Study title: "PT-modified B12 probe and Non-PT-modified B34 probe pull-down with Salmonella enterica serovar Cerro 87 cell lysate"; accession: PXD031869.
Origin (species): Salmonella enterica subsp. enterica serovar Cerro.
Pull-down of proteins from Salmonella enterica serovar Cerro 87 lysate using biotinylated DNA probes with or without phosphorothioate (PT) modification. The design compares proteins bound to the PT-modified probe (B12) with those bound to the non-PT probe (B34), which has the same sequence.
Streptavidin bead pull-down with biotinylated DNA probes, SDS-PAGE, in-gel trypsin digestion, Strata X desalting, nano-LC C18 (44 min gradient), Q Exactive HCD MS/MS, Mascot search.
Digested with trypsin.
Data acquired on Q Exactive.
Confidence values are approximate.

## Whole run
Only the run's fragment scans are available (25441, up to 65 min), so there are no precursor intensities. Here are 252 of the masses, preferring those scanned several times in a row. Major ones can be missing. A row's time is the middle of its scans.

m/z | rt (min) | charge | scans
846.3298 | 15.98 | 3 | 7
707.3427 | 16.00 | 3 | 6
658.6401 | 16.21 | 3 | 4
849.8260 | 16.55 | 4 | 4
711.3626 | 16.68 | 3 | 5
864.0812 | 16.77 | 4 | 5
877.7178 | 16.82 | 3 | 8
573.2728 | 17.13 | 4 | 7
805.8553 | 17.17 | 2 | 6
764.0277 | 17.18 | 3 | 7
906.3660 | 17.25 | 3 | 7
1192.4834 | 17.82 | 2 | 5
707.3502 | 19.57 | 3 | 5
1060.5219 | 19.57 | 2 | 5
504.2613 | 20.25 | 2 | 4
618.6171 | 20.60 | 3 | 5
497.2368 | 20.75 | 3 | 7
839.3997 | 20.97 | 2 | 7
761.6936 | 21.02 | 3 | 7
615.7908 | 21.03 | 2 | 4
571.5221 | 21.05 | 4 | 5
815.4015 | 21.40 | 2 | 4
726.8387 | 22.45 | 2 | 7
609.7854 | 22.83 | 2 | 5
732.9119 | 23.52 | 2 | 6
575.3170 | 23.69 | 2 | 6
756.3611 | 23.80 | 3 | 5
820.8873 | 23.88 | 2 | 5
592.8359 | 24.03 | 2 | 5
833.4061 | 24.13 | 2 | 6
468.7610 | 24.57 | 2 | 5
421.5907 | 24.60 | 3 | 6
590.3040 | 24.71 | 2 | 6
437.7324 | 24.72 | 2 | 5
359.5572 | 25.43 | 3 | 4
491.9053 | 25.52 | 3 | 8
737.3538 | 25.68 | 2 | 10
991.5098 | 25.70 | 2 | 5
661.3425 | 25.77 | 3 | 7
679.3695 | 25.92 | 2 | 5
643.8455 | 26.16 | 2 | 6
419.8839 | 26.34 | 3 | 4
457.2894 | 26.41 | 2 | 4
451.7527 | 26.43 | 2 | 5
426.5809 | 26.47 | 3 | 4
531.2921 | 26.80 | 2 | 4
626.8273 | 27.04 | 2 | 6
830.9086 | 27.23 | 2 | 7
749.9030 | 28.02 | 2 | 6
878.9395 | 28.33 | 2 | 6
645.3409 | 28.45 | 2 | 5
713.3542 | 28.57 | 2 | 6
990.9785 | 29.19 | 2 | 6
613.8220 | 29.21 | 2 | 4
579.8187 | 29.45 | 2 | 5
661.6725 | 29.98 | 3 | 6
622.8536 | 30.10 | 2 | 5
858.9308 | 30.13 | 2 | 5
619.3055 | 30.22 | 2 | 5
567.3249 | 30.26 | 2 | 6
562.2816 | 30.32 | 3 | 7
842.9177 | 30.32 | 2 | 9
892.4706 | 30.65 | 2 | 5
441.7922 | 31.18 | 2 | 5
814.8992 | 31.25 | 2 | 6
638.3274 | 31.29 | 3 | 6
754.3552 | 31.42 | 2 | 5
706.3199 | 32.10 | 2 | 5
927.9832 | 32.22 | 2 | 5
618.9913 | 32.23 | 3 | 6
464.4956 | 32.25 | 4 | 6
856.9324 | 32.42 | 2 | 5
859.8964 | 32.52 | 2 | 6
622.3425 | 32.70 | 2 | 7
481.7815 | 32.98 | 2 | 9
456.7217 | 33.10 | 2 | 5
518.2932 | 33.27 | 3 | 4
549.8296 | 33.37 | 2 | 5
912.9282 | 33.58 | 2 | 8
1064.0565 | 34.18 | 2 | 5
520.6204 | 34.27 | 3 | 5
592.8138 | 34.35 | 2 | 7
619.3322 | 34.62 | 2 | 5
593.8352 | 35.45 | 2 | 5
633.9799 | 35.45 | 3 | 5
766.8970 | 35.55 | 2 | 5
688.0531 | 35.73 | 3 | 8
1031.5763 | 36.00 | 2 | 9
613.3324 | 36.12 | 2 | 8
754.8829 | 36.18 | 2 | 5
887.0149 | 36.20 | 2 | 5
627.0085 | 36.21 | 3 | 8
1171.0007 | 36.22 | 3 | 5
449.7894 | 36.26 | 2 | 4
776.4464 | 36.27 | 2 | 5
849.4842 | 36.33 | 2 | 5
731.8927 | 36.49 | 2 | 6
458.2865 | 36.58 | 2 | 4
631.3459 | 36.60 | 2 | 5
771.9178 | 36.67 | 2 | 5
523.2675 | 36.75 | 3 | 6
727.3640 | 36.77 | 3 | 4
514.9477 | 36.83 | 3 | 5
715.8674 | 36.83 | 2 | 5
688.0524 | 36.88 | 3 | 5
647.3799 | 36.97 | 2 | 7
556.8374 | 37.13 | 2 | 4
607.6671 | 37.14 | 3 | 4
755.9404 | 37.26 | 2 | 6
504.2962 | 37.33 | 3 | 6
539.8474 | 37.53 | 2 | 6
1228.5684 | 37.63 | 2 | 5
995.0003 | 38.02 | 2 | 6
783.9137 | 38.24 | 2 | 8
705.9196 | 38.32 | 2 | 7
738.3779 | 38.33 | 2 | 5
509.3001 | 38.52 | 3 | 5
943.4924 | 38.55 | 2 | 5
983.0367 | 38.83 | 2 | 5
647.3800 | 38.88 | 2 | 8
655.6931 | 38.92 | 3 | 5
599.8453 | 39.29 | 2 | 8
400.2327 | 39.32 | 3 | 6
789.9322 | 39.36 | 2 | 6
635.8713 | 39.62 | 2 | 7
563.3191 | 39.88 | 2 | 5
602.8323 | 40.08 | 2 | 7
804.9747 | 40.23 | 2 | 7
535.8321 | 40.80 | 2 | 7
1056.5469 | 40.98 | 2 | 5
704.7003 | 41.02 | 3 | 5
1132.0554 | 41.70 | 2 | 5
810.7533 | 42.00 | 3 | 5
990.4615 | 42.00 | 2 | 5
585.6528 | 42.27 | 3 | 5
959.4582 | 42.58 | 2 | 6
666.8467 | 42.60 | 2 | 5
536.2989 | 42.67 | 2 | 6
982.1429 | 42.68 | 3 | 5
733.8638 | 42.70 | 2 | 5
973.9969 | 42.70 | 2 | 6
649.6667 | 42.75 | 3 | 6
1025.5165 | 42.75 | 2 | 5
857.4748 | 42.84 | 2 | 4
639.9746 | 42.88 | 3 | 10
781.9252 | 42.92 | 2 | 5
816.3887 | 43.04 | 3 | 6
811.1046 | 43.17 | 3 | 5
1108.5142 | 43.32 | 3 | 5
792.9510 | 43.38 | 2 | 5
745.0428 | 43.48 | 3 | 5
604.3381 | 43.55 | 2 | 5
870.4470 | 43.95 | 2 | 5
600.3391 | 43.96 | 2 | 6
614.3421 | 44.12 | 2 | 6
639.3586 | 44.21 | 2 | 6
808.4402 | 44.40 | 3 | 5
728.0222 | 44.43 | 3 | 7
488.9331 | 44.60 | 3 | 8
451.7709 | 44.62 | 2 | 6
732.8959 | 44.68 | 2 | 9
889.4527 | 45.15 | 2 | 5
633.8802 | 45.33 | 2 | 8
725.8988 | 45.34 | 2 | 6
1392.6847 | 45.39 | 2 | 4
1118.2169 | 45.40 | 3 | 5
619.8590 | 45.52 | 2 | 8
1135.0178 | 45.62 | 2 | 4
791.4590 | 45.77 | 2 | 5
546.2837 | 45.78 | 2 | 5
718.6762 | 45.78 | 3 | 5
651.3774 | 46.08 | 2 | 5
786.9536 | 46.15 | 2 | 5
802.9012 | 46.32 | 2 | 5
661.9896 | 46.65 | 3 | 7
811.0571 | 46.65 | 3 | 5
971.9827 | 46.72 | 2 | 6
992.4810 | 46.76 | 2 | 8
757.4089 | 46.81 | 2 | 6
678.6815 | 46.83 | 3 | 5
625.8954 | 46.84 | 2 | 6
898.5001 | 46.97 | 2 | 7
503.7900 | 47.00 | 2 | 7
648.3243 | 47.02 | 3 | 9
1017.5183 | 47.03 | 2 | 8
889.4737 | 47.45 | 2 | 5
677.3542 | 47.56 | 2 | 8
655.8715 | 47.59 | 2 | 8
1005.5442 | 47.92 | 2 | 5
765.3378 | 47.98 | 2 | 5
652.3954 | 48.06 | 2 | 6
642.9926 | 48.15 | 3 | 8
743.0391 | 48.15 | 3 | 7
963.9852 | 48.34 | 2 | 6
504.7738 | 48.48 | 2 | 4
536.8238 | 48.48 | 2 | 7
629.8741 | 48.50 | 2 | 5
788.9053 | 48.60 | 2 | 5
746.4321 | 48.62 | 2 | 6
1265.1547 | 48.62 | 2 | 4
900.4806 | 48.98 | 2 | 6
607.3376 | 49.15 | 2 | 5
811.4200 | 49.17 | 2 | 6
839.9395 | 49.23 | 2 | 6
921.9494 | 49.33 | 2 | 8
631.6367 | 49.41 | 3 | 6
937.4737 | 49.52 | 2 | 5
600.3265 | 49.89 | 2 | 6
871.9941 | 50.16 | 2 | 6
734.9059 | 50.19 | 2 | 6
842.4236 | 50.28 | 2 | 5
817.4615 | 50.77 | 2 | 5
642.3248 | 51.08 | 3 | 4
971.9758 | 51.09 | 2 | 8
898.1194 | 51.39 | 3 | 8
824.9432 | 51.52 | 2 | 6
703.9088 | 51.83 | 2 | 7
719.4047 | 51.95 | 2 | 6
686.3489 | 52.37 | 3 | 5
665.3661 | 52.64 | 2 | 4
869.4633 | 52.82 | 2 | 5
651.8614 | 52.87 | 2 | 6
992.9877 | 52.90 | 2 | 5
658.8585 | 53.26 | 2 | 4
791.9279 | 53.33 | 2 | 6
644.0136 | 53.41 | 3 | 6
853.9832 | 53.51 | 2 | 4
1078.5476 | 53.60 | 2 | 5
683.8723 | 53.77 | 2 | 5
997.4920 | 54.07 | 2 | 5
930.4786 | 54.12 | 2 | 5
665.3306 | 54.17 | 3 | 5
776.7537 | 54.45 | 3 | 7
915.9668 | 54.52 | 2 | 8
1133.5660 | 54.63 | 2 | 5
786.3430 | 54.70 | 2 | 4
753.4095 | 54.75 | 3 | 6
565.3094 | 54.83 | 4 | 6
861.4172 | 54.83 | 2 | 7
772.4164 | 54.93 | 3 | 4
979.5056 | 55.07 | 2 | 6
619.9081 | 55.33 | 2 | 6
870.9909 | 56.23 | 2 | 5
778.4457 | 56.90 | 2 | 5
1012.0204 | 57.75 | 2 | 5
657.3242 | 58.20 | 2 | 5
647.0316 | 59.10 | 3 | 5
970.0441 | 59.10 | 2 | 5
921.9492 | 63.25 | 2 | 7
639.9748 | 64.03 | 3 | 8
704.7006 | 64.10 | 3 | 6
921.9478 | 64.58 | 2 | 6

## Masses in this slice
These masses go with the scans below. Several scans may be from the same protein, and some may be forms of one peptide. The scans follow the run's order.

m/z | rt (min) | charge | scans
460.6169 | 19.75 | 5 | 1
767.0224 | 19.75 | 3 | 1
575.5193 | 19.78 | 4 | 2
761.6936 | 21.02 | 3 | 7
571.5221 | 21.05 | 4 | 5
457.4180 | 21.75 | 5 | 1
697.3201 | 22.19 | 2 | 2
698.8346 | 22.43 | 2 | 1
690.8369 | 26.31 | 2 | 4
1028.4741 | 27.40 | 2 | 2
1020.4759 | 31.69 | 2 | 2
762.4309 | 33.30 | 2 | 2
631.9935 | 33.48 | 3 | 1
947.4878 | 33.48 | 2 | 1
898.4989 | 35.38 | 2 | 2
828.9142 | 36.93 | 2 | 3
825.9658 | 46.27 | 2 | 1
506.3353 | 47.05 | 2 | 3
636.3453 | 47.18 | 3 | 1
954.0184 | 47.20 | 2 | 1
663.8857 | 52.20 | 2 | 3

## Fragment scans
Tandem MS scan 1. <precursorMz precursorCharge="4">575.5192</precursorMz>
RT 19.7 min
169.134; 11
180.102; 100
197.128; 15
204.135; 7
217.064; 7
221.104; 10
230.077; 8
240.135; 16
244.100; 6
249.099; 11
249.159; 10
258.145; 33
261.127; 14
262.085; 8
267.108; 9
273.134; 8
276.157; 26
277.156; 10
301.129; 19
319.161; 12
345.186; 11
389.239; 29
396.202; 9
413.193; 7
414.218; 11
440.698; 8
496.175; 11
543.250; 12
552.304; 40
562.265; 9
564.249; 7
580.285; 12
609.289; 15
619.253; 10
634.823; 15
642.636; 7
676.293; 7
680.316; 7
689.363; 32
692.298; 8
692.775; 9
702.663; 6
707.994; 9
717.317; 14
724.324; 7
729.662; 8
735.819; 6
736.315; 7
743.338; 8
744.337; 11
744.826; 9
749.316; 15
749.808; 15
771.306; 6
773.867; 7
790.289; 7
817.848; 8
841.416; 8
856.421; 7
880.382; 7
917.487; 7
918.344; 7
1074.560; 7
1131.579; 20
Candidate: IM[+15.9949]NDEHFQHGGTNIHYLEK (prob. 0.99)
Assignments: 276.157: y2 | 389.239: y3 | 552.304: y4 | 689.363: y5 | 345.186: y5^2+ | 1074.560: y9 | 1131.579: y10 | 634.823: y11^2+ | 680.316: y17^3+ | 261.127: b2 | 692.298: b12^2+ | 749.316: b13^2+ | 258.145: y2-H2O | 197.128: b2-CH4SO | 413.193: int(HFQ)

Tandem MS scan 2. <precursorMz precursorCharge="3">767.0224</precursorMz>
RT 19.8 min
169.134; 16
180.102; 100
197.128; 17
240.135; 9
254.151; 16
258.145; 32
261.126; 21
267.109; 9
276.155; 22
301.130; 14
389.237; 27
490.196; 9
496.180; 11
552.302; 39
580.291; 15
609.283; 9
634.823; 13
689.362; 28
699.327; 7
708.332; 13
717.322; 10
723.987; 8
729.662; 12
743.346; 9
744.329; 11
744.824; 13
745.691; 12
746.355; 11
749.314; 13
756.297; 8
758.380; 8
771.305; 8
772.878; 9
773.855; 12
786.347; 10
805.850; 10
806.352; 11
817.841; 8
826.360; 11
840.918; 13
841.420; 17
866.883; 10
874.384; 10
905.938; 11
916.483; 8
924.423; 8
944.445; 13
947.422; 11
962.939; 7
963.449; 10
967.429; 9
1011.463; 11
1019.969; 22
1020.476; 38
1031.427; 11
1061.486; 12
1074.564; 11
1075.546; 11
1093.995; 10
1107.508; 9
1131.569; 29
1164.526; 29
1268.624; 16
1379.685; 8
Same neutral mass as scan 1, in a different charge state and at about the same time. Shared peaks include that scan's b13^2+, y2, y3, y4, y5, y9, y10 and y11^2+.
Candidate: IM[+15.9949]NDEHFQHGGTNIHYLEK (prob. 0.99)
Assignments: 276.155: y2 | 389.237: y3 | 552.302: y4 | 689.362: y5 | 916.483: y7 | 1074.564: y9 | 1131.569: y10 | 1268.624: y11 | 634.823: y11^2+ | 840.918: y14^2+ | 962.939: y16^2+ | 1019.969: y17^2+ | 261.126: b2 | 490.196: b4 | 756.297: b6 | 1031.427: b8 | 749.314: b13^2+ | 805.850: b14^2+ | 874.384: b15^2+ | 258.145: y2-H2O | 1379.685: y12-NH3 | 1011.463: y17-NH3^2+ | 197.128: b2-CH4SO | 967.429: b8-CH4SO | 745.691: p-CH4SO^3+ | 496.180: int(NDEH) | 806.352: b14^2+ 13C | 841.420: y14^2+ 13C | 963.449: y16^2+ 13C | 1020.476: y17^2+ 13C

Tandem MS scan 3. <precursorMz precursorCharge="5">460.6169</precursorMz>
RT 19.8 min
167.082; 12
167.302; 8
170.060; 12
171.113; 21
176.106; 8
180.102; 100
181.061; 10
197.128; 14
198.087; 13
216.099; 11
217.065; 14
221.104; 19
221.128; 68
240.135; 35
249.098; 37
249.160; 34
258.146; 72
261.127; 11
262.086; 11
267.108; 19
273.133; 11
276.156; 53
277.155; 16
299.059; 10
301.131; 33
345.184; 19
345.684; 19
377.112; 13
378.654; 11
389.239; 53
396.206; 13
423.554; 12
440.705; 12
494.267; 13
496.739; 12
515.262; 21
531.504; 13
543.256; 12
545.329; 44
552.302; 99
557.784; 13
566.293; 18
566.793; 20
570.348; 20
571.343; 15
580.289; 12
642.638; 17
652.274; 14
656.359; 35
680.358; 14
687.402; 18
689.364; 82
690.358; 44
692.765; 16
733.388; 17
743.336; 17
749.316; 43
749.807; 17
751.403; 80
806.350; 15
Same neutral mass as scan 1, at another charge and at about the same time. Recurring here: that scan's b2, b13^2+, y2, y3, y4, y5 and y5^2+.
Candidate: IM[+15.9949]NDEHFQHGGTNIHYLEK (prob. 0.99)
Assignments: 276.156: y2 | 389.239: y3 | 552.302: y4 | 689.364: y5 | 345.184: y5^2+ | 566.293: y10^2+ | 423.554: y11^3+ | 515.262: y13^3+ | 261.127: b2 | 378.654: b6^2+ | 749.316: b13^2+ | 258.146: y2-H2O | 557.784: y10-NH3^2+ | 197.128: b2-CH4SO | 198.087: int(GGT-H2O) | 216.099: int(GGT) | 377.112: int(M[+15.9949]ND) | 543.256: int(HYLE) | 566.793: y10^2+ 13C

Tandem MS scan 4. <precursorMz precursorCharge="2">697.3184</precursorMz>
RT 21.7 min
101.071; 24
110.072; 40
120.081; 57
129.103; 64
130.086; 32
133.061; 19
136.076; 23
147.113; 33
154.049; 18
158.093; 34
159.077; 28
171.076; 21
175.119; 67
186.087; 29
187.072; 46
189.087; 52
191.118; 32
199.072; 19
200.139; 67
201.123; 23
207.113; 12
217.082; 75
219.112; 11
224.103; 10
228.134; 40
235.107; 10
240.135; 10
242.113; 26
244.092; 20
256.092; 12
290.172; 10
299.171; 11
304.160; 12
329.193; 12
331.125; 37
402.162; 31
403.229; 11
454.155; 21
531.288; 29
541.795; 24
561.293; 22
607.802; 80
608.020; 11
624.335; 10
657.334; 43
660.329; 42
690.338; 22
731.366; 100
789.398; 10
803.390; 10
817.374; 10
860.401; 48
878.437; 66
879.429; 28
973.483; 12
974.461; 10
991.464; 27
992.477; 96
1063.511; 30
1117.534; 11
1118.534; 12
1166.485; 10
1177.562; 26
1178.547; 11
Candidate: SENANFAEQVER (prob. 0.99)
Assignments: 175.119: y1 | 304.160: y2 | 403.229: y3 | 531.288: y4 | 660.329: y5 | 731.366: y6 | 878.437: y7 | 992.477: y8 | 1063.511: y9 | 1177.562: y10 | 217.082: b2 | 331.125: b3 | 402.162: b4 | 158.093: y1-NH3 | 974.461: y8-H2O | 199.072: b2-H2O | 189.087: a2 | 186.087: int(NA) | 191.118: int(FA-CO) | 200.139: int(QV-CO) | 219.112: int(FA) | 228.134: int(QV) | 244.092: int(EN) | 101.071: immonium Q | 120.081: immonium F

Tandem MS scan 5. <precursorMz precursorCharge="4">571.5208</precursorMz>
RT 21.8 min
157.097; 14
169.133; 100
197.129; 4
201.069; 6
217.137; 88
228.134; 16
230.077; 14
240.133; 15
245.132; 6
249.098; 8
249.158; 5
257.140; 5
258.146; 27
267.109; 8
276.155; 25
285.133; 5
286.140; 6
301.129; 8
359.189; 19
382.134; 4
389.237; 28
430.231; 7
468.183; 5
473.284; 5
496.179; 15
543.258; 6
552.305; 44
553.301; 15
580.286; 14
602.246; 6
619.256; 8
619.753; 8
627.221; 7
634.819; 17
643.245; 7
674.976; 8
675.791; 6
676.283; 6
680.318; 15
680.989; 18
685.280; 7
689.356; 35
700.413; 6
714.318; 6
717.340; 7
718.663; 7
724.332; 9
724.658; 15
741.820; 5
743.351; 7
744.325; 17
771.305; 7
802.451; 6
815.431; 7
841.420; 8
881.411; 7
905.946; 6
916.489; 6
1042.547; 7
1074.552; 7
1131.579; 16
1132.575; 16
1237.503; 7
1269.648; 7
Relative to scan 2, this peptide measures about 15.99 Da lighter. Shared peaks include scan 2's y2, y3, y4, y5, y7, y9, y10 and y11^2+. Shifted by that mass: scan 2's b2 to 245.132.
Candidate: IMNDEHFQHGGTNIHYLEK (prob. 0.99)
Assignments: 276.155: y2 | 389.237: y3 | 552.305: y4 | 689.356: y5 | 802.451: y6 | 916.489: y7 | 1074.552: y9 | 1131.579: y10 | 634.819: y11^2+ | 680.318: y17^3+ | 245.132: b2 | 258.146: y2-H2O | 675.791: b12-NH3^2+ | 217.137: a2 | 382.134: int(DEH) | 496.179: int(NDEH) | 543.258: int(HYLE) | 1132.575: y10 13C

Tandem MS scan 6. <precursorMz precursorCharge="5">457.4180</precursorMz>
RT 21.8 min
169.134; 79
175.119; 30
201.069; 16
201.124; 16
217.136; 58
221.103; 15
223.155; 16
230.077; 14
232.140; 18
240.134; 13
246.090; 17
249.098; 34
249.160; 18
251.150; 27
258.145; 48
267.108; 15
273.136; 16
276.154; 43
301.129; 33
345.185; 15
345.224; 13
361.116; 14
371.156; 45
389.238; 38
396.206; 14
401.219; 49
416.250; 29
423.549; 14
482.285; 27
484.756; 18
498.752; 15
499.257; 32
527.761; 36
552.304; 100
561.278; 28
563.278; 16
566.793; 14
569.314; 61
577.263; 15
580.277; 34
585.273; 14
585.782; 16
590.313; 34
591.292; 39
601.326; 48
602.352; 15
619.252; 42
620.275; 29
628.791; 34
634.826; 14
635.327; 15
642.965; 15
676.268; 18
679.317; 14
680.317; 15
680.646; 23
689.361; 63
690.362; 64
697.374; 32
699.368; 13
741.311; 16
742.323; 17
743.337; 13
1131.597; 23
The same neutral mass as scan 5, at another charge and at about the same time. Shared peaks include that scan's y2, y3, y4, y5, y10, y11^2+ and y17^3+.
Candidate: IMNDEHFQHGGTNIHYLEK (prob. 0.90)
Assignments: 276.154: y2 | 389.238: y3 | 552.304: y4 | 689.361: y5 | 345.185: y5^2+ | 1131.597: y10 | 634.826: y11^2+ | 423.549: y11^3+ | 680.317: y17^3+ | 741.311: b13^2+ | 258.145: y2-H2O | 217.136: a2 | 361.116: int(MND) | 635.327: y11^2+ 13C | 680.646: y17^3+ 13C

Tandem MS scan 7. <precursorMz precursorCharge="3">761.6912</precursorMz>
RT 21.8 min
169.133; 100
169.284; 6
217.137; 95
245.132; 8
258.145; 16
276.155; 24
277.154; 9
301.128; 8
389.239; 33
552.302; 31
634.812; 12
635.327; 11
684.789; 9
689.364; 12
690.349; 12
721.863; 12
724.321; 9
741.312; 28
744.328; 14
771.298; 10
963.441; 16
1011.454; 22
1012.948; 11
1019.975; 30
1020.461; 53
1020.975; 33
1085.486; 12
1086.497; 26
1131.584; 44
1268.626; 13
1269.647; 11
Same neutral mass as scan 6, at another charge and at about the same time. Recurring here: scan 6's b13^2+, y2, y3, y4, y5, y10 and y11^2+.
Candidate: IMNDEHFQHGGTNIHYLEK (prob. 0.99)
Assignments: 276.155: y2 | 389.239: y3 | 552.302: y4 | 689.364: y5 | 1131.584: y10 | 1268.626: y11 | 634.812: y11^2+ | 1019.975: y17^2+ | 1085.486: y18^2+ | 245.132: b2 | 741.312: b13^2+ | 258.145: y2-H2O | 690.349: y12-NH3^2+ | 1011.454: y17-NH3^2+ | 217.137: a2 | 277.154: int(YL) | 301.128: int(HY)

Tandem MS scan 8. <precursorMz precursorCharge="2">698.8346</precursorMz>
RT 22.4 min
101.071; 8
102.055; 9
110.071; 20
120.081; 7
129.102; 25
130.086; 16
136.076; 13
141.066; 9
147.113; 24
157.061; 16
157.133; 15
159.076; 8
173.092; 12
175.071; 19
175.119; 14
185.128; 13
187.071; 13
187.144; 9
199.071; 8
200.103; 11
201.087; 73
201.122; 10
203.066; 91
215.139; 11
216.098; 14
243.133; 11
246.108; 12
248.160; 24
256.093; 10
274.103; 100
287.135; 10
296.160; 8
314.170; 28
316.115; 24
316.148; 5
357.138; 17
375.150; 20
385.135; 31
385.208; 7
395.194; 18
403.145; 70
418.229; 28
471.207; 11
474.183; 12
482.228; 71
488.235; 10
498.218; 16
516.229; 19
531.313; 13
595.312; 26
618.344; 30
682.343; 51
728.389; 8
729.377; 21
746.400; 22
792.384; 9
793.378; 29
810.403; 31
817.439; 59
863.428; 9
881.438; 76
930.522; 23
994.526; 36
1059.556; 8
Candidate: SDAELAQSISM[+15.9949]TK (prob. 0.99)
Assignments: 147.113: y1 | 248.160: y2 | 395.194: y3 | 482.228: y4 | 595.312: y5 | 682.343: y6 | 810.403: y7 | 881.438: y8 | 994.526: y9 | 203.066: b2 | 274.103: b3 | 403.145: b4 | 516.229: b5 | 129.102: y1-H2O | 130.086: y1-NH3 | 418.229: y4-CH4SO | 531.313: y5-CH4SO | 618.344: y6-CH4SO | 746.400: y7-CH4SO | 792.384: y7-H2O | 793.378: y7-NH3 | 817.439: y8-CH4SO | 863.428: y8-H2O | 930.522: y9-CH4SO | 256.093: b3-H2O | 385.135: b4-H2O | 498.218: b5-H2O | 175.071: a2 | 246.108: a3 | 375.150: a4 | 488.235: a5 | 157.133: int(LA-CO) | 159.076: int(DA-CO) | 173.092: int(AE-CO) | 185.128: int(LA) | 187.071: int(DA) | 200.103: int(AQ) | 201.087: int(AE) | 201.122: int(SI) | 215.139: int(EL-CO) | 216.098: int(QS) | 243.133: int(EL) | 287.135: int(AQS) | 296.160: int(AEL-H2O) | 314.170: int(AEL) | 316.115: int(DAE) | 385.208: int(AELA) | 101.071: immonium Q | 102.055: immonium E

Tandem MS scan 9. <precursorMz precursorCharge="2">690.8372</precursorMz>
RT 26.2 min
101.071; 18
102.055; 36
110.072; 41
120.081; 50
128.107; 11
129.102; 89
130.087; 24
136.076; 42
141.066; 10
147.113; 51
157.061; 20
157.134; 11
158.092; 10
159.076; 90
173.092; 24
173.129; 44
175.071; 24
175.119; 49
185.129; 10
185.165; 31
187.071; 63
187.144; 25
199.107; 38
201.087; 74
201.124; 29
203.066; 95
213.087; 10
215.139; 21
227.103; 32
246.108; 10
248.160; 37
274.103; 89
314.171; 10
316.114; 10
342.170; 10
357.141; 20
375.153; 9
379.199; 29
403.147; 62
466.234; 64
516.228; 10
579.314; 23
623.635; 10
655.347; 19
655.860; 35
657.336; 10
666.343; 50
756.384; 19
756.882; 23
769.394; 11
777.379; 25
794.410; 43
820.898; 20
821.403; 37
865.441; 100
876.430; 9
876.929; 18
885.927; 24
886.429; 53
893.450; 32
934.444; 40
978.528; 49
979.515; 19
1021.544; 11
Against scan 8, this peptide measures about 15.99 Da lighter. Recurring here: that scan's b2, b3, b4, b5, y1 and y2. Moved by the same mass: that scan's y3 to 379.199, y4 to 466.234, y5 to 579.314, y6 to 666.343, y7 to 794.410.
Candidate: SDAELAQSISMTK (prob. 0.99)
Assignments: 147.113: y1 | 248.160: y2 | 379.199: y3 | 466.234: y4 | 579.314: y5 | 666.343: y6 | 794.410: y7 | 865.441: y8 | 978.528: y9 | 203.066: b2 | 274.103: b3 | 403.147: b4 | 516.228: b5 | 129.102: y1-H2O | 130.087: y1-NH3 | 777.379: y7-NH3 | 175.071: a2 | 246.108: a3 | 375.153: a4 | 314.171: int(AEL) | 316.114: int(DAE) | 101.071: immonium Q | 102.055: immonium E

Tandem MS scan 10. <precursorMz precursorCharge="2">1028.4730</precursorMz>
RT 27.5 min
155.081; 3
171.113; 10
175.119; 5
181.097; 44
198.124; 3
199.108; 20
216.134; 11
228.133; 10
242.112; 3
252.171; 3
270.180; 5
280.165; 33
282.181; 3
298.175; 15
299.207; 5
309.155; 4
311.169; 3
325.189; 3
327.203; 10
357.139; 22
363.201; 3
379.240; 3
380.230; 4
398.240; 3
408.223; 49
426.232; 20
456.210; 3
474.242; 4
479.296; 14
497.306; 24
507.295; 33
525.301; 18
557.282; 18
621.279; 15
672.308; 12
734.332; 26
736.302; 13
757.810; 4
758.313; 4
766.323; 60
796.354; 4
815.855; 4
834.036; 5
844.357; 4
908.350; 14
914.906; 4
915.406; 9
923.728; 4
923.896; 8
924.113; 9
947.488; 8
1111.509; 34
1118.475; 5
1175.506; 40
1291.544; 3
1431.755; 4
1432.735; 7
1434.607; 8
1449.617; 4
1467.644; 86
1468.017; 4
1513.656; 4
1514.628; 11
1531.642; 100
Candidate: AGVPTVPGSDGPLGDDM[+15.9949]NANR (prob. 0.99)
Assignments: 175.119: y1 | 474.242: y4 | 621.279: y5 | 736.302: y6 | 908.350: y8 | 1118.475: y10 | 1175.506: y11 | 1434.607: y14 | 1531.642: y15 | 766.323: y15^2+ | 815.855: y16^2+ | 914.906: y18^2+ | 228.133: b3 | 325.189: b4 | 426.232: b5 | 525.301: b6 | 672.308: y6-CH4SO | 844.357: y8-CH4SO | 1111.509: y11-CH4SO | 1467.644: y15-CH4SO | 1514.628: y15-NH3 | 757.810: y15-NH3^2+ | 408.223: b5-H2O | 507.295: b6-H2O | 398.240: a5 | 497.306: a6 | 155.081: int(PG) | 171.113: int(LG) | 181.097: int(PT-H2O) | 199.108: int(PT) | 242.112: int(PGS) | 280.165: int(VPT-H2O) | 298.175: int(VPT) | 357.139: int(PGSD) | 758.313: y15-NH3^2+ 13C

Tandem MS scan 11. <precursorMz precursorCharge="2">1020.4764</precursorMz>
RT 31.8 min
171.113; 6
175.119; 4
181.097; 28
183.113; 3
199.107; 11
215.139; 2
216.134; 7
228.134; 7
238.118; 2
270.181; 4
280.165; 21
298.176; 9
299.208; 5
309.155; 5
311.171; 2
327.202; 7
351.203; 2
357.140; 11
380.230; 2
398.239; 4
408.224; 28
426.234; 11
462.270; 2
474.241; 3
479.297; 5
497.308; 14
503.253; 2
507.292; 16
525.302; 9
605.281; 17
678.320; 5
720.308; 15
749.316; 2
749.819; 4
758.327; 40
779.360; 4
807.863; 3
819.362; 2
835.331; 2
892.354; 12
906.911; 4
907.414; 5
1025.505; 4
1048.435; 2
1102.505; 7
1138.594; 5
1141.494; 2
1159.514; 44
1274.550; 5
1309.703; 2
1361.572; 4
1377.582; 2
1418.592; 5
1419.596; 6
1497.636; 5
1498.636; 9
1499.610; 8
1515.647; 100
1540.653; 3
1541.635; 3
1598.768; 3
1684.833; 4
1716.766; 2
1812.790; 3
Relative to scan 10, this peptide measures about 15.99 Da lighter. The peaks in common include scan 10's b3, b5, b6, y1 and y4. Shifted by that mass: scan 10's y5 to 605.281, y6 to 720.308, y8 to 892.354, y11 to 1159.514, y14 to 1418.592.
Candidate: AGVPTVPGSDGPLGDDMNANR (prob. 0.99)
Assignments: 175.119: y1 | 474.241: y4 | 605.281: y5 | 720.308: y6 | 835.331: y7 | 892.354: y8 | 1159.514: y11 | 1274.550: y12 | 1361.572: y13 | 1418.592: y14 | 1515.647: y15 | 758.327: y15^2+ | 807.863: y16^2+ | 906.911: y18^2+ | 228.134: b3 | 426.234: b5 | 525.302: b6 | 1141.494: y11-H2O | 1497.636: y15-H2O | 749.316: y15-H2O^2+ | 749.819: y15-NH3^2+ | 408.224: b5-H2O | 507.292: b6-H2O | 398.239: a5 | 497.308: a6 | 171.113: int(LG) | 181.097: int(PT-H2O) | 199.107: int(PT) | 280.165: int(VPT-H2O) | 298.176: int(VPT) | 357.140: int(PGSD) | 907.414: y18^2+ 13C | 1419.596: y14 13C

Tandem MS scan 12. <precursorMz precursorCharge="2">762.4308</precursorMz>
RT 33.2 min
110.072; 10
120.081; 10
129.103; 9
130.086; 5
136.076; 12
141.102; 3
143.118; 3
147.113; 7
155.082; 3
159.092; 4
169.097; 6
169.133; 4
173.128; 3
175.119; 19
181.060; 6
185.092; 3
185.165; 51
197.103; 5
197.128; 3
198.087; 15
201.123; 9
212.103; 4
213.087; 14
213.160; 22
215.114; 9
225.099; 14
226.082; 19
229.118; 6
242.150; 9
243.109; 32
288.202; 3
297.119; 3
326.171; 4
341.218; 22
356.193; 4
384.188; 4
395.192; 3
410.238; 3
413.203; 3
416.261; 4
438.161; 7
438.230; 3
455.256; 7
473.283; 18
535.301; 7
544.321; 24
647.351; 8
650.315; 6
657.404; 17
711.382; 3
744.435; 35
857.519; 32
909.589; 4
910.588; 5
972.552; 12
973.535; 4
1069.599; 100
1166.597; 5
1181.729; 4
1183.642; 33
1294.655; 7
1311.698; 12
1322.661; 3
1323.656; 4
Candidate: VIQNPDLSLAGGAIR (prob. 0.99)
Assignments: 175.119: y1 | 288.202: y2 | 416.261: y4 | 473.283: y5 | 544.321: y6 | 657.404: y7 | 744.435: y8 | 857.519: y9 | 972.552: y10 | 1069.599: y11 | 535.301: y11^2+ | 1183.642: y12 | 1311.698: y13 | 213.160: b2 | 341.218: b3 | 455.256: b4 | 647.351: y13-H2O^2+ | 438.230: b4-NH3 | 650.315: b6-NH3 | 185.165: a2 | 173.128: int(LS-CO) | 185.092: int(PD-CO) | 201.123: int(LS) | 212.103: int(NP) | 213.087: int(PD) | 215.114: int(QN-CO) | 229.118: int(DL) | 242.150: int(IQ) | 243.109: int(QN) | 326.171: int(PDL) | 356.193: int(IQN) | 413.203: int(PDLS)

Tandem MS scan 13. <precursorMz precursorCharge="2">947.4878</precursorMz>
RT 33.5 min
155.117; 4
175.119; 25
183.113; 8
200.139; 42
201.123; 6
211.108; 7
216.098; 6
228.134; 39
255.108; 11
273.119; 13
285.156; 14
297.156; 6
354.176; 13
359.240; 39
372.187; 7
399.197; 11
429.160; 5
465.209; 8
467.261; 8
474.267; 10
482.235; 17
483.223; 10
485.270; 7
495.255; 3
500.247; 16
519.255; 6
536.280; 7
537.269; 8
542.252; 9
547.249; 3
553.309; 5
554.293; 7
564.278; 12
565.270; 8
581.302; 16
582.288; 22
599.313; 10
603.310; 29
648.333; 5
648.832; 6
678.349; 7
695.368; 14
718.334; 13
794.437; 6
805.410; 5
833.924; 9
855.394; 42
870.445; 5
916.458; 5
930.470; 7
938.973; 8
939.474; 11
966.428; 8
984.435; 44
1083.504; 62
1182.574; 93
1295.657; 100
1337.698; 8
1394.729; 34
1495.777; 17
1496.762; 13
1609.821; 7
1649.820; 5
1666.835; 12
Candidate: NLGNTVIVVEHDEDAIR (prob. 0.99)
Assignments: 175.119: y1 | 359.240: y3 | 474.267: y4 | 603.310: y5 | 718.334: y6 | 855.394: y7 | 984.435: y8 | 1083.504: y9 | 542.252: y9^2+ | 1182.574: y10 | 1295.657: y11 | 648.333: y11^2+ | 1394.729: y12 | 1495.777: y13 | 1609.821: y14 | 805.410: y14^2+ | 1666.835: y15 | 833.924: y15^2+ | 228.134: b2 | 285.156: b3 | 399.197: b4 | 500.247: b5 | 599.313: b6 | 966.428: y8-H2O | 1649.820: y15-NH3 | 211.108: b2-NH3 | 482.235: b5-H2O | 483.223: b5-NH3 | 581.302: b6-H2O | 582.288: b6-NH3 | 695.368: b7-NH3 | 794.437: b8-NH3 | 200.139: a2 | 938.973: p-NH3^2+ | 183.113: int(TV-H2O) | 201.123: int(TV) | 216.098: int(NT) | 255.108: int(GNT-H2O) | 273.119: int(GNT) | 372.187: int(GNTV) | 648.832: y11^2+ 13C | 939.474: p-NH3^2+ 13C

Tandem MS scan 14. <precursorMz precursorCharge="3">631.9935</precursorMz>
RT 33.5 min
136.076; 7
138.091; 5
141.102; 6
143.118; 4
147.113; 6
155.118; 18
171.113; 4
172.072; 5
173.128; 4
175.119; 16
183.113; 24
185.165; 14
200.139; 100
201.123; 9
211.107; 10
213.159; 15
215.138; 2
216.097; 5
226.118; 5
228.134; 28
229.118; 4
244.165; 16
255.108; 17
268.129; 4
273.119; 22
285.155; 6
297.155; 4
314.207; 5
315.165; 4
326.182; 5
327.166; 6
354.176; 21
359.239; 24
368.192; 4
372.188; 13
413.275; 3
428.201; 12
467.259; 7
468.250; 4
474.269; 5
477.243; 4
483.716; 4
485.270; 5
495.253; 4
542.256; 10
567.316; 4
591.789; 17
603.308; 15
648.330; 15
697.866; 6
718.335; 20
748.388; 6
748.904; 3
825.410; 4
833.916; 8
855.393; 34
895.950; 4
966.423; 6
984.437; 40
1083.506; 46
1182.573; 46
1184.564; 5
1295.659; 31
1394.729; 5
The same neutral mass as scan 13, at another charge and at about the same time. Recurring here: scan 13's y8, y9, y9^2+, y10, y11, y11^2+, y12 and y15^2+.
Candidate: NLGNTVIVVEHDEDAIR (prob. 0.99)
Assignments: 175.119: y1 | 359.239: y3 | 474.269: y4 | 603.308: y5 | 718.335: y6 | 855.393: y7 | 428.201: y7^2+ | 984.437: y8 | 1083.506: y9 | 542.256: y9^2+ | 1182.573: y10 | 591.789: y10^2+ | 1295.659: y11 | 648.330: y11^2+ | 1394.729: y12 | 697.866: y12^2+ | 748.388: y13^2+ | 833.916: y15^2+ | 228.134: b2 | 285.155: b3 | 966.423: y8-H2O | 483.716: y8-H2O^2+ | 825.410: y15-NH3^2+ | 211.107: b2-NH3 | 268.129: b3-NH3 | 200.139: a2 | 143.118: int(LG-CO) | 171.113: int(LG) | 172.072: int(GN) | 173.128: int(TV-CO) | 183.113: int(TV-H2O) | 185.165: int(VI-CO) | 201.123: int(TV) | 213.159: int(VI) | 216.097: int(NT) | 229.118: int(VE) | 255.108: int(GNT-H2O) | 273.119: int(GNT) | 297.155: int(NTV-H2O) | 314.207: int(TVI) | 315.165: int(NTV) | 372.188: int(GNTV) | 413.275: int(TVIV)

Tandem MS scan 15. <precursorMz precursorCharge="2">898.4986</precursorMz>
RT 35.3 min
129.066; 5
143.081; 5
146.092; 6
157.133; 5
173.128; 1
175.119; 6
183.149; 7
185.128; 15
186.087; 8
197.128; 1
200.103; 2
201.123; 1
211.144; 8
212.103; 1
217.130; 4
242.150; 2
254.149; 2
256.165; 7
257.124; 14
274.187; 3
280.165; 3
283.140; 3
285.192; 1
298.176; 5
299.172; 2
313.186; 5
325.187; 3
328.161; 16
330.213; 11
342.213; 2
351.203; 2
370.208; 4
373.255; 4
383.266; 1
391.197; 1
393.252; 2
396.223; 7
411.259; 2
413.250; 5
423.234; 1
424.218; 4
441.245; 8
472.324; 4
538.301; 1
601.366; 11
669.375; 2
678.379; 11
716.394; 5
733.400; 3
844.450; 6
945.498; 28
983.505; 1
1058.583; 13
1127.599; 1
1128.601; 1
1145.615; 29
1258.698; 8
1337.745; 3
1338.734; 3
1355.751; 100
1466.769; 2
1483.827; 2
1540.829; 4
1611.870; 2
Candidate: IAAGQPLSITQDEVVVR (prob. 0.99)
Assignments: 175.119: y1 | 274.187: y2 | 373.255: y3 | 472.324: y4 | 601.366: y5 | 716.394: y6 | 844.450: y7 | 945.498: y8 | 1058.583: y9 | 1145.615: y10 | 1258.698: y11 | 1355.751: y12 | 678.379: y12^2+ | 1540.829: y14 | 1611.870: y15 | 185.128: b2 | 256.165: b3 | 313.186: b4 | 441.245: b5 | 538.301: b6 | 1127.599: y10-H2O | 1337.745: y12-H2O | 1338.734: y12-NH3 | 669.375: y12-H2O^2+ | 733.400: y13-H2O^2+ | 423.234: b5-H2O | 424.218: b5-NH3 | 157.133: a2 | 285.192: a4 | 413.250: a5 | 129.066: int(AG) | 143.081: int(AA) | 173.128: int(LS-CO) | 183.149: int(PL-CO) | 186.087: int(GQ) | 200.103: int(AAG) | 201.123: int(LS) | 211.144: int(PL) | 257.124: int(AGQ) | 280.165: int(PLS-H2O) | 283.140: int(GQP) | 298.176: int(PLS) | 328.161: int(AAGQ) | 396.223: int(GQPL) | 411.259: int(PLSI) | 1128.601: y10-H2O 13C

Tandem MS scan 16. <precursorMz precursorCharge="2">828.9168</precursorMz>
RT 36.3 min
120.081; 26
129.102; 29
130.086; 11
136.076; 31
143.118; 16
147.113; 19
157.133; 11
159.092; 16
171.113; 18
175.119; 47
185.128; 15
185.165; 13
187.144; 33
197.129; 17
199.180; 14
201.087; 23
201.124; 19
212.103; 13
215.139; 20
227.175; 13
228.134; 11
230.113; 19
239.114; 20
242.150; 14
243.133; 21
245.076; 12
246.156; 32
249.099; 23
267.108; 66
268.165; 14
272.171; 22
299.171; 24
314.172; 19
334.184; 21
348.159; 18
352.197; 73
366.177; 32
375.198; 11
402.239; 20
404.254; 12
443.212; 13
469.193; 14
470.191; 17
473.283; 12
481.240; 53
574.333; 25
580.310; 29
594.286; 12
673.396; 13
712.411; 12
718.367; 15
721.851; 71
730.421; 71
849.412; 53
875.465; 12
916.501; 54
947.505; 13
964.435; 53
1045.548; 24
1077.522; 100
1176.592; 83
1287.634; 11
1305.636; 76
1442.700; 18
Candidate: TIHEVLDMTIEEAR (prob. 0.99)
Assignments: 175.119: y1 | 246.156: y2 | 375.198: y3 | 718.367: y6 | 849.412: y7 | 964.435: y8 | 1077.522: y9 | 1176.592: y10 | 1305.636: y11 | 1442.700: y12 | 721.851: y12^2+ | 215.139: b2 | 352.197: b3 | 481.240: b4 | 580.310: b5 | 1287.634: y11-H2O | 197.129: b2-H2O | 334.184: b3-H2O | 187.144: a2 | 201.087: int(EA) | 239.114: int(HE-CO) | 243.133: int(IE) | 249.099: int(HE-H2O) | 267.108: int(HE) | 366.177: int(HEV) | 443.212: int(IEEA)

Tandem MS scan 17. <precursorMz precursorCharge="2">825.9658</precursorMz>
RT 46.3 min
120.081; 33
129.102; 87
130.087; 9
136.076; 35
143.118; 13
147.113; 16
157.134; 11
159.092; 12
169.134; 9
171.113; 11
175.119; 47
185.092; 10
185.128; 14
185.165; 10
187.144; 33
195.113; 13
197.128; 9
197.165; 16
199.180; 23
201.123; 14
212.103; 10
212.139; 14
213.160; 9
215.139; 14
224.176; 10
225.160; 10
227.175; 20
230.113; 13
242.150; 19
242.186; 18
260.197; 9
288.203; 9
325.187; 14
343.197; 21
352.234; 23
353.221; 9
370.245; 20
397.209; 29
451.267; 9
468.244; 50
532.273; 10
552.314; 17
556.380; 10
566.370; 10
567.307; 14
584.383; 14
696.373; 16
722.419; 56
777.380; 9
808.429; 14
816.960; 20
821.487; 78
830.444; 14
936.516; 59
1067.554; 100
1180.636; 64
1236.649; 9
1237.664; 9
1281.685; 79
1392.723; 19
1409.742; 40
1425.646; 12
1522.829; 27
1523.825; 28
Candidate: KLQTLMDVGLTYIR (prob. 0.99)
Assignments: 175.119: y1 | 288.203: y2 | 451.267: y3 | 552.314: y4 | 722.419: y6 | 821.487: y7 | 936.516: y8 | 1067.554: y9 | 1180.636: y10 | 1281.685: y11 | 1409.742: y12 | 1522.829: y13 | 242.186: b2 | 370.245: b3 | 584.383: b5 | 830.444: b7 | 1392.723: y12-NH3 | 696.373: y12-H2O^2+ | 224.176: b2-H2O | 225.160: b2-NH3 | 352.234: b3-H2O | 353.221: b3-NH3 | 566.370: b5-H2O | 556.380: a5 | 816.960: p-H2O^2+ | 143.118: int(GL-CO) | 171.113: int(GL) | 187.144: int(TL-CO) | 197.128: int(TL-H2O) | 212.103: int(QT-H2O) | 215.139: int(TL) | 230.113: int(QT) | 242.150: int(LQ) | 325.187: int(LQT-H2O) | 343.197: int(LQT) | 136.076: immonium Y | 1523.825: y13 13C

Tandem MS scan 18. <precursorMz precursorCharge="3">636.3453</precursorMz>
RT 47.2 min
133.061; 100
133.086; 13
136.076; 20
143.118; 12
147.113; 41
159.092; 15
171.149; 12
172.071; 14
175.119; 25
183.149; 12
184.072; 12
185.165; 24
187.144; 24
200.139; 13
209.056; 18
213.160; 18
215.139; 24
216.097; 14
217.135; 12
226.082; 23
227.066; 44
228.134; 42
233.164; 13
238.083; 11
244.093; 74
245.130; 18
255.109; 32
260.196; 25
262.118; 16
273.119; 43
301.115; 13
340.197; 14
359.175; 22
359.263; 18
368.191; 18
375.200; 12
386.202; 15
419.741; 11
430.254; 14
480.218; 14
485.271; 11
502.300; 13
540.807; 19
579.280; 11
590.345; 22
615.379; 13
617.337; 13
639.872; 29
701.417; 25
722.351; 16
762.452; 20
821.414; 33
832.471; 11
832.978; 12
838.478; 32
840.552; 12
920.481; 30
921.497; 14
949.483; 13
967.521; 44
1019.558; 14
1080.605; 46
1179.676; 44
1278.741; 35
Candidate: DQGNTIVVIEHNLDVIK (prob. 0.99)
Assignments: 147.113: y1 | 260.196: y2 | 359.263: y3 | 701.417: y6 | 838.478: y7 | 419.741: y7^2+ | 967.521: y8 | 1080.605: y9 | 540.807: y9^2+ | 1179.676: y10 | 590.345: y10^2+ | 1278.741: y11 | 639.872: y11^2+ | 832.471: y15^2+ | 244.093: b2 | 301.115: b3 | 226.082: b2-H2O | 227.066: b2-NH3 | 216.097: a2 | 273.119: a3 | 172.071: int(GN) | 185.165: int(IV-CO) | 187.144: int(TI-CO) | 200.139: int(NL-CO) | 213.160: int(IV) | 215.139: int(TI) | 228.134: int(NL) | 386.202: int(GNTI) | 480.218: int(HNLD) | 832.978: y15^2+ 13C

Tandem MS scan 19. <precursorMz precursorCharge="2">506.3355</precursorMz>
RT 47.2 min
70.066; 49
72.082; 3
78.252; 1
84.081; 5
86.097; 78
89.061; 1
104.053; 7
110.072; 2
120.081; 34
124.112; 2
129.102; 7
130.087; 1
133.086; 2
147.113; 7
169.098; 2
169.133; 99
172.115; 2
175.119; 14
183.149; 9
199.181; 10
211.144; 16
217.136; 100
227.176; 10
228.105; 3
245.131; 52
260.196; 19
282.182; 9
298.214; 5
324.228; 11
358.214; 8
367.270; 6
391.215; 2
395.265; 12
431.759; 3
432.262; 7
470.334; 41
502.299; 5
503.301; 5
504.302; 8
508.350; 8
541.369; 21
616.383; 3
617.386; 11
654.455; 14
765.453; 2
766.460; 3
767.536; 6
Candidate: LMLLAPIIK (prob. 0.98)
Assignments: 147.113: y1 | 260.196: y2 | 470.334: y4 | 541.369: y5 | 654.455: y6 | 767.536: y7 | 245.131: b2 | 358.214: b3 | 129.102: y1-H2O | 130.087: y1-NH3 | 217.136: a2 | 169.098: int(AP) | 183.149: int(PI-CO) | 199.181: int(LL-CO) | 211.144: int(PI) | 227.176: int(LL) | 282.182: int(LAP) | 298.214: int(LLA) | 324.228: int(PII) | 395.265: int(LLAP) | 70.066: immonium P | 84.081: immonium K-NH3 | 86.097: immonium L/I | 104.053: immonium M

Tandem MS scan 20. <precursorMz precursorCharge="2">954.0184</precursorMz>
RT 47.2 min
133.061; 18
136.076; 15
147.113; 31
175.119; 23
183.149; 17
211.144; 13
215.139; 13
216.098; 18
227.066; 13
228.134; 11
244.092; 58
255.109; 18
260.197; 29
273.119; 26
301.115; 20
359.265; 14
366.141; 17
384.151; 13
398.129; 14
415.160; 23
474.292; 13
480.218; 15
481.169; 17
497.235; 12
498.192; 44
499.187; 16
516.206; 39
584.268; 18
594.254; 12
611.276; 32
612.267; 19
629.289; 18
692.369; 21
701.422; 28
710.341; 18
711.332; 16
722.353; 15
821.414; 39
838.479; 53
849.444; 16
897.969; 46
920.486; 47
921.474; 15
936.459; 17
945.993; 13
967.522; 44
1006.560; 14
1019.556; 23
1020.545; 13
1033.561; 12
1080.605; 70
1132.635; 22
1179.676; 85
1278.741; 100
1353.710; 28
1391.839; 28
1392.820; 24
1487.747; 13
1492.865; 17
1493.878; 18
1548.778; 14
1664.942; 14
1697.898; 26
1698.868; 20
Same neutral mass as scan 18, in a different charge state and at about the same time. Recurring here: that scan's y2, y3, y6, y7, y8, y9, y10 and y11.
Candidate: DQGNTIVVIEHNLDVIK (prob. 0.99)
Assignments: 147.113: y1 | 260.197: y2 | 359.265: y3 | 474.292: y4 | 701.422: y6 | 838.479: y7 | 967.522: y8 | 1080.605: y9 | 1179.676: y10 | 1278.741: y11 | 1391.839: y12 | 1492.865: y13 | 244.092: b2 | 301.115: b3 | 415.160: b4 | 516.206: b5 | 629.289: b6 | 1548.778: b14 | 227.066: b2-NH3 | 398.129: b4-NH3 | 498.192: b5-H2O | 611.276: b6-H2O | 612.267: b6-NH3 | 710.341: b7-H2O | 711.332: b7-NH3 | 216.098: a2 | 273.119: a3 | 215.139: int(TI) | 228.134: int(NL) | 480.218: int(HNLD) | 1493.878: y13 13C

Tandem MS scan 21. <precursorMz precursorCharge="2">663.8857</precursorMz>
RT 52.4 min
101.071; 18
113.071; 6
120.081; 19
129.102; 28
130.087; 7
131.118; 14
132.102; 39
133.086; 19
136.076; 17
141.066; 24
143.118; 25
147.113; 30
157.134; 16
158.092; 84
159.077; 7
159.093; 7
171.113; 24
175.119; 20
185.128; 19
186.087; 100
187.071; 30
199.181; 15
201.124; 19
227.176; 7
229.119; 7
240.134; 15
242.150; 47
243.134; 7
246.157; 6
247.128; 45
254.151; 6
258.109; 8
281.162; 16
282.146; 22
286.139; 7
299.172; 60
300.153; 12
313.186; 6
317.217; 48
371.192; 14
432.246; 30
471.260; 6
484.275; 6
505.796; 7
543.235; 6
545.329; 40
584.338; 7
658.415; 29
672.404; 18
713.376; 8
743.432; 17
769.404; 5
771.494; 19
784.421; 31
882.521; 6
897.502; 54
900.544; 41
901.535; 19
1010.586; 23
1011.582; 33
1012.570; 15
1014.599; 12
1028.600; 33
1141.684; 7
Candidate: NALQELIIDGIK (prob. 0.50); alternatively NALQELILDGIK (prob. 0.50)
The I/L forms fit the peaks equally well.
Assignments for the leading candidate: 147.113: y1 | 317.217: y3 | 432.246: y4 | 545.329: y5 | 658.415: y6 | 771.494: y7 | 900.544: y8 | 1028.600: y9 | 1141.684: y10 | 186.087: b2 | 299.172: b3 | 129.102: y1-H2O | 130.087: y1-NH3 | 1010.586: y9-H2O | 1011.582: y9-NH3 | 505.796: y9-H2O^2+ | 281.162: b3-H2O | 282.146: b3-NH3 | 158.092: a2 | 157.134: int(AL-CO) | 185.128: int(AL) | 199.181: int(LI-CO) | 201.124: int(ID-CO) | 227.176: int(LI) | 229.119: int(ID) | 243.134: int(EL) | 258.109: int(QE) | 286.139: int(IDG) | 371.192: int(LQE) | 484.275: int(LQEL) | 101.071: immonium Q
Further peaks fit a co-eluting peptide: GIAAASLAAILEAR, charge 2, m/z 663.89; its peaks: 171.113: b2 | 175.119: y1 | 242.150: b3 | 246.157: y2 | 313.186: b4 | 471.260: b6 | 584.338: b7 | 672.404: y6 | 1014.599: y10

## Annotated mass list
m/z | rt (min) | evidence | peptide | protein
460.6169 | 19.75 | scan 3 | IM[+15.9949]NDEHFQHGGTNIHYLEK | accC
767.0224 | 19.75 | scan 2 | IM[+15.9949]NDEHFQHGGTNIHYLEK | accC
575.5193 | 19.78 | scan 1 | IM[+15.9949]NDEHFQHGGTNIHYLEK | accC
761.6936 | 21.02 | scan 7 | IMNDEHFQHGGTNIHYLEK | accC
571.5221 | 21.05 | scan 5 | IMNDEHFQHGGTNIHYLEK | accC
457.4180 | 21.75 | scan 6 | IMNDEHFQHGGTNIHYLEK | accC
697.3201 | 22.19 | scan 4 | SENANFAEQVER | accC
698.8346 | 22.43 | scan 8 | SDAELAQSISM[+15.9949]TK | accC
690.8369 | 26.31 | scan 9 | SDAELAQSISMTK | accC
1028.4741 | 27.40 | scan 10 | AGVPTVPGSDGPLGDDM[+15.9949]NANR | accC
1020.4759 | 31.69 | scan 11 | AGVPTVPGSDGPLGDDMNANR | accC
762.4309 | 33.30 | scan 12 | VIQNPDLSLAGGAIR | uvrA
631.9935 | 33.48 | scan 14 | NLGNTVIVVEHDEDAIR | uvrA
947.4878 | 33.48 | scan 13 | NLGNTVIVVEHDEDAIR | uvrA
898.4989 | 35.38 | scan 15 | IAAGQPLSITQDEVVVR | accC
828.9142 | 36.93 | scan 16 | TIHEVLDMTIEEAR | uvrA
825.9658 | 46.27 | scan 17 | KLQTLMDVGLTYIR | uvrA
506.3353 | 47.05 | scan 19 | LMLLAPIIK | uvrA
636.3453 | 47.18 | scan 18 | DQGNTIVVIEHNLDVIK | uvrA
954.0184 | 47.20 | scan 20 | DQGNTIVVIEHNLDVIK | uvrA
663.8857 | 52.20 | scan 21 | NALQELIIDGIK (I or L uncertain) | accC

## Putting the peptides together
- Scans 1, 2, 3, 4, 5, 6, 7, 8, 9, 10, 11, 15 and 21: 6 peptides of Biotin carboxylase (accC, A0A2T9Q3M6). These scans cover residues 86-97, 126-146, 174-186, 315-331, 404-415 and 424-442 of its 449 residues.
- Scans 12, 13, 14, 16, 17, 18, 19 and 20: 6 peptides of UvrABC system protein A (uvrA, P0A195). These scans cover residues 148-156, 294-308, 536-552, 784-797, 809-822 and 880-896 of its 941 residues.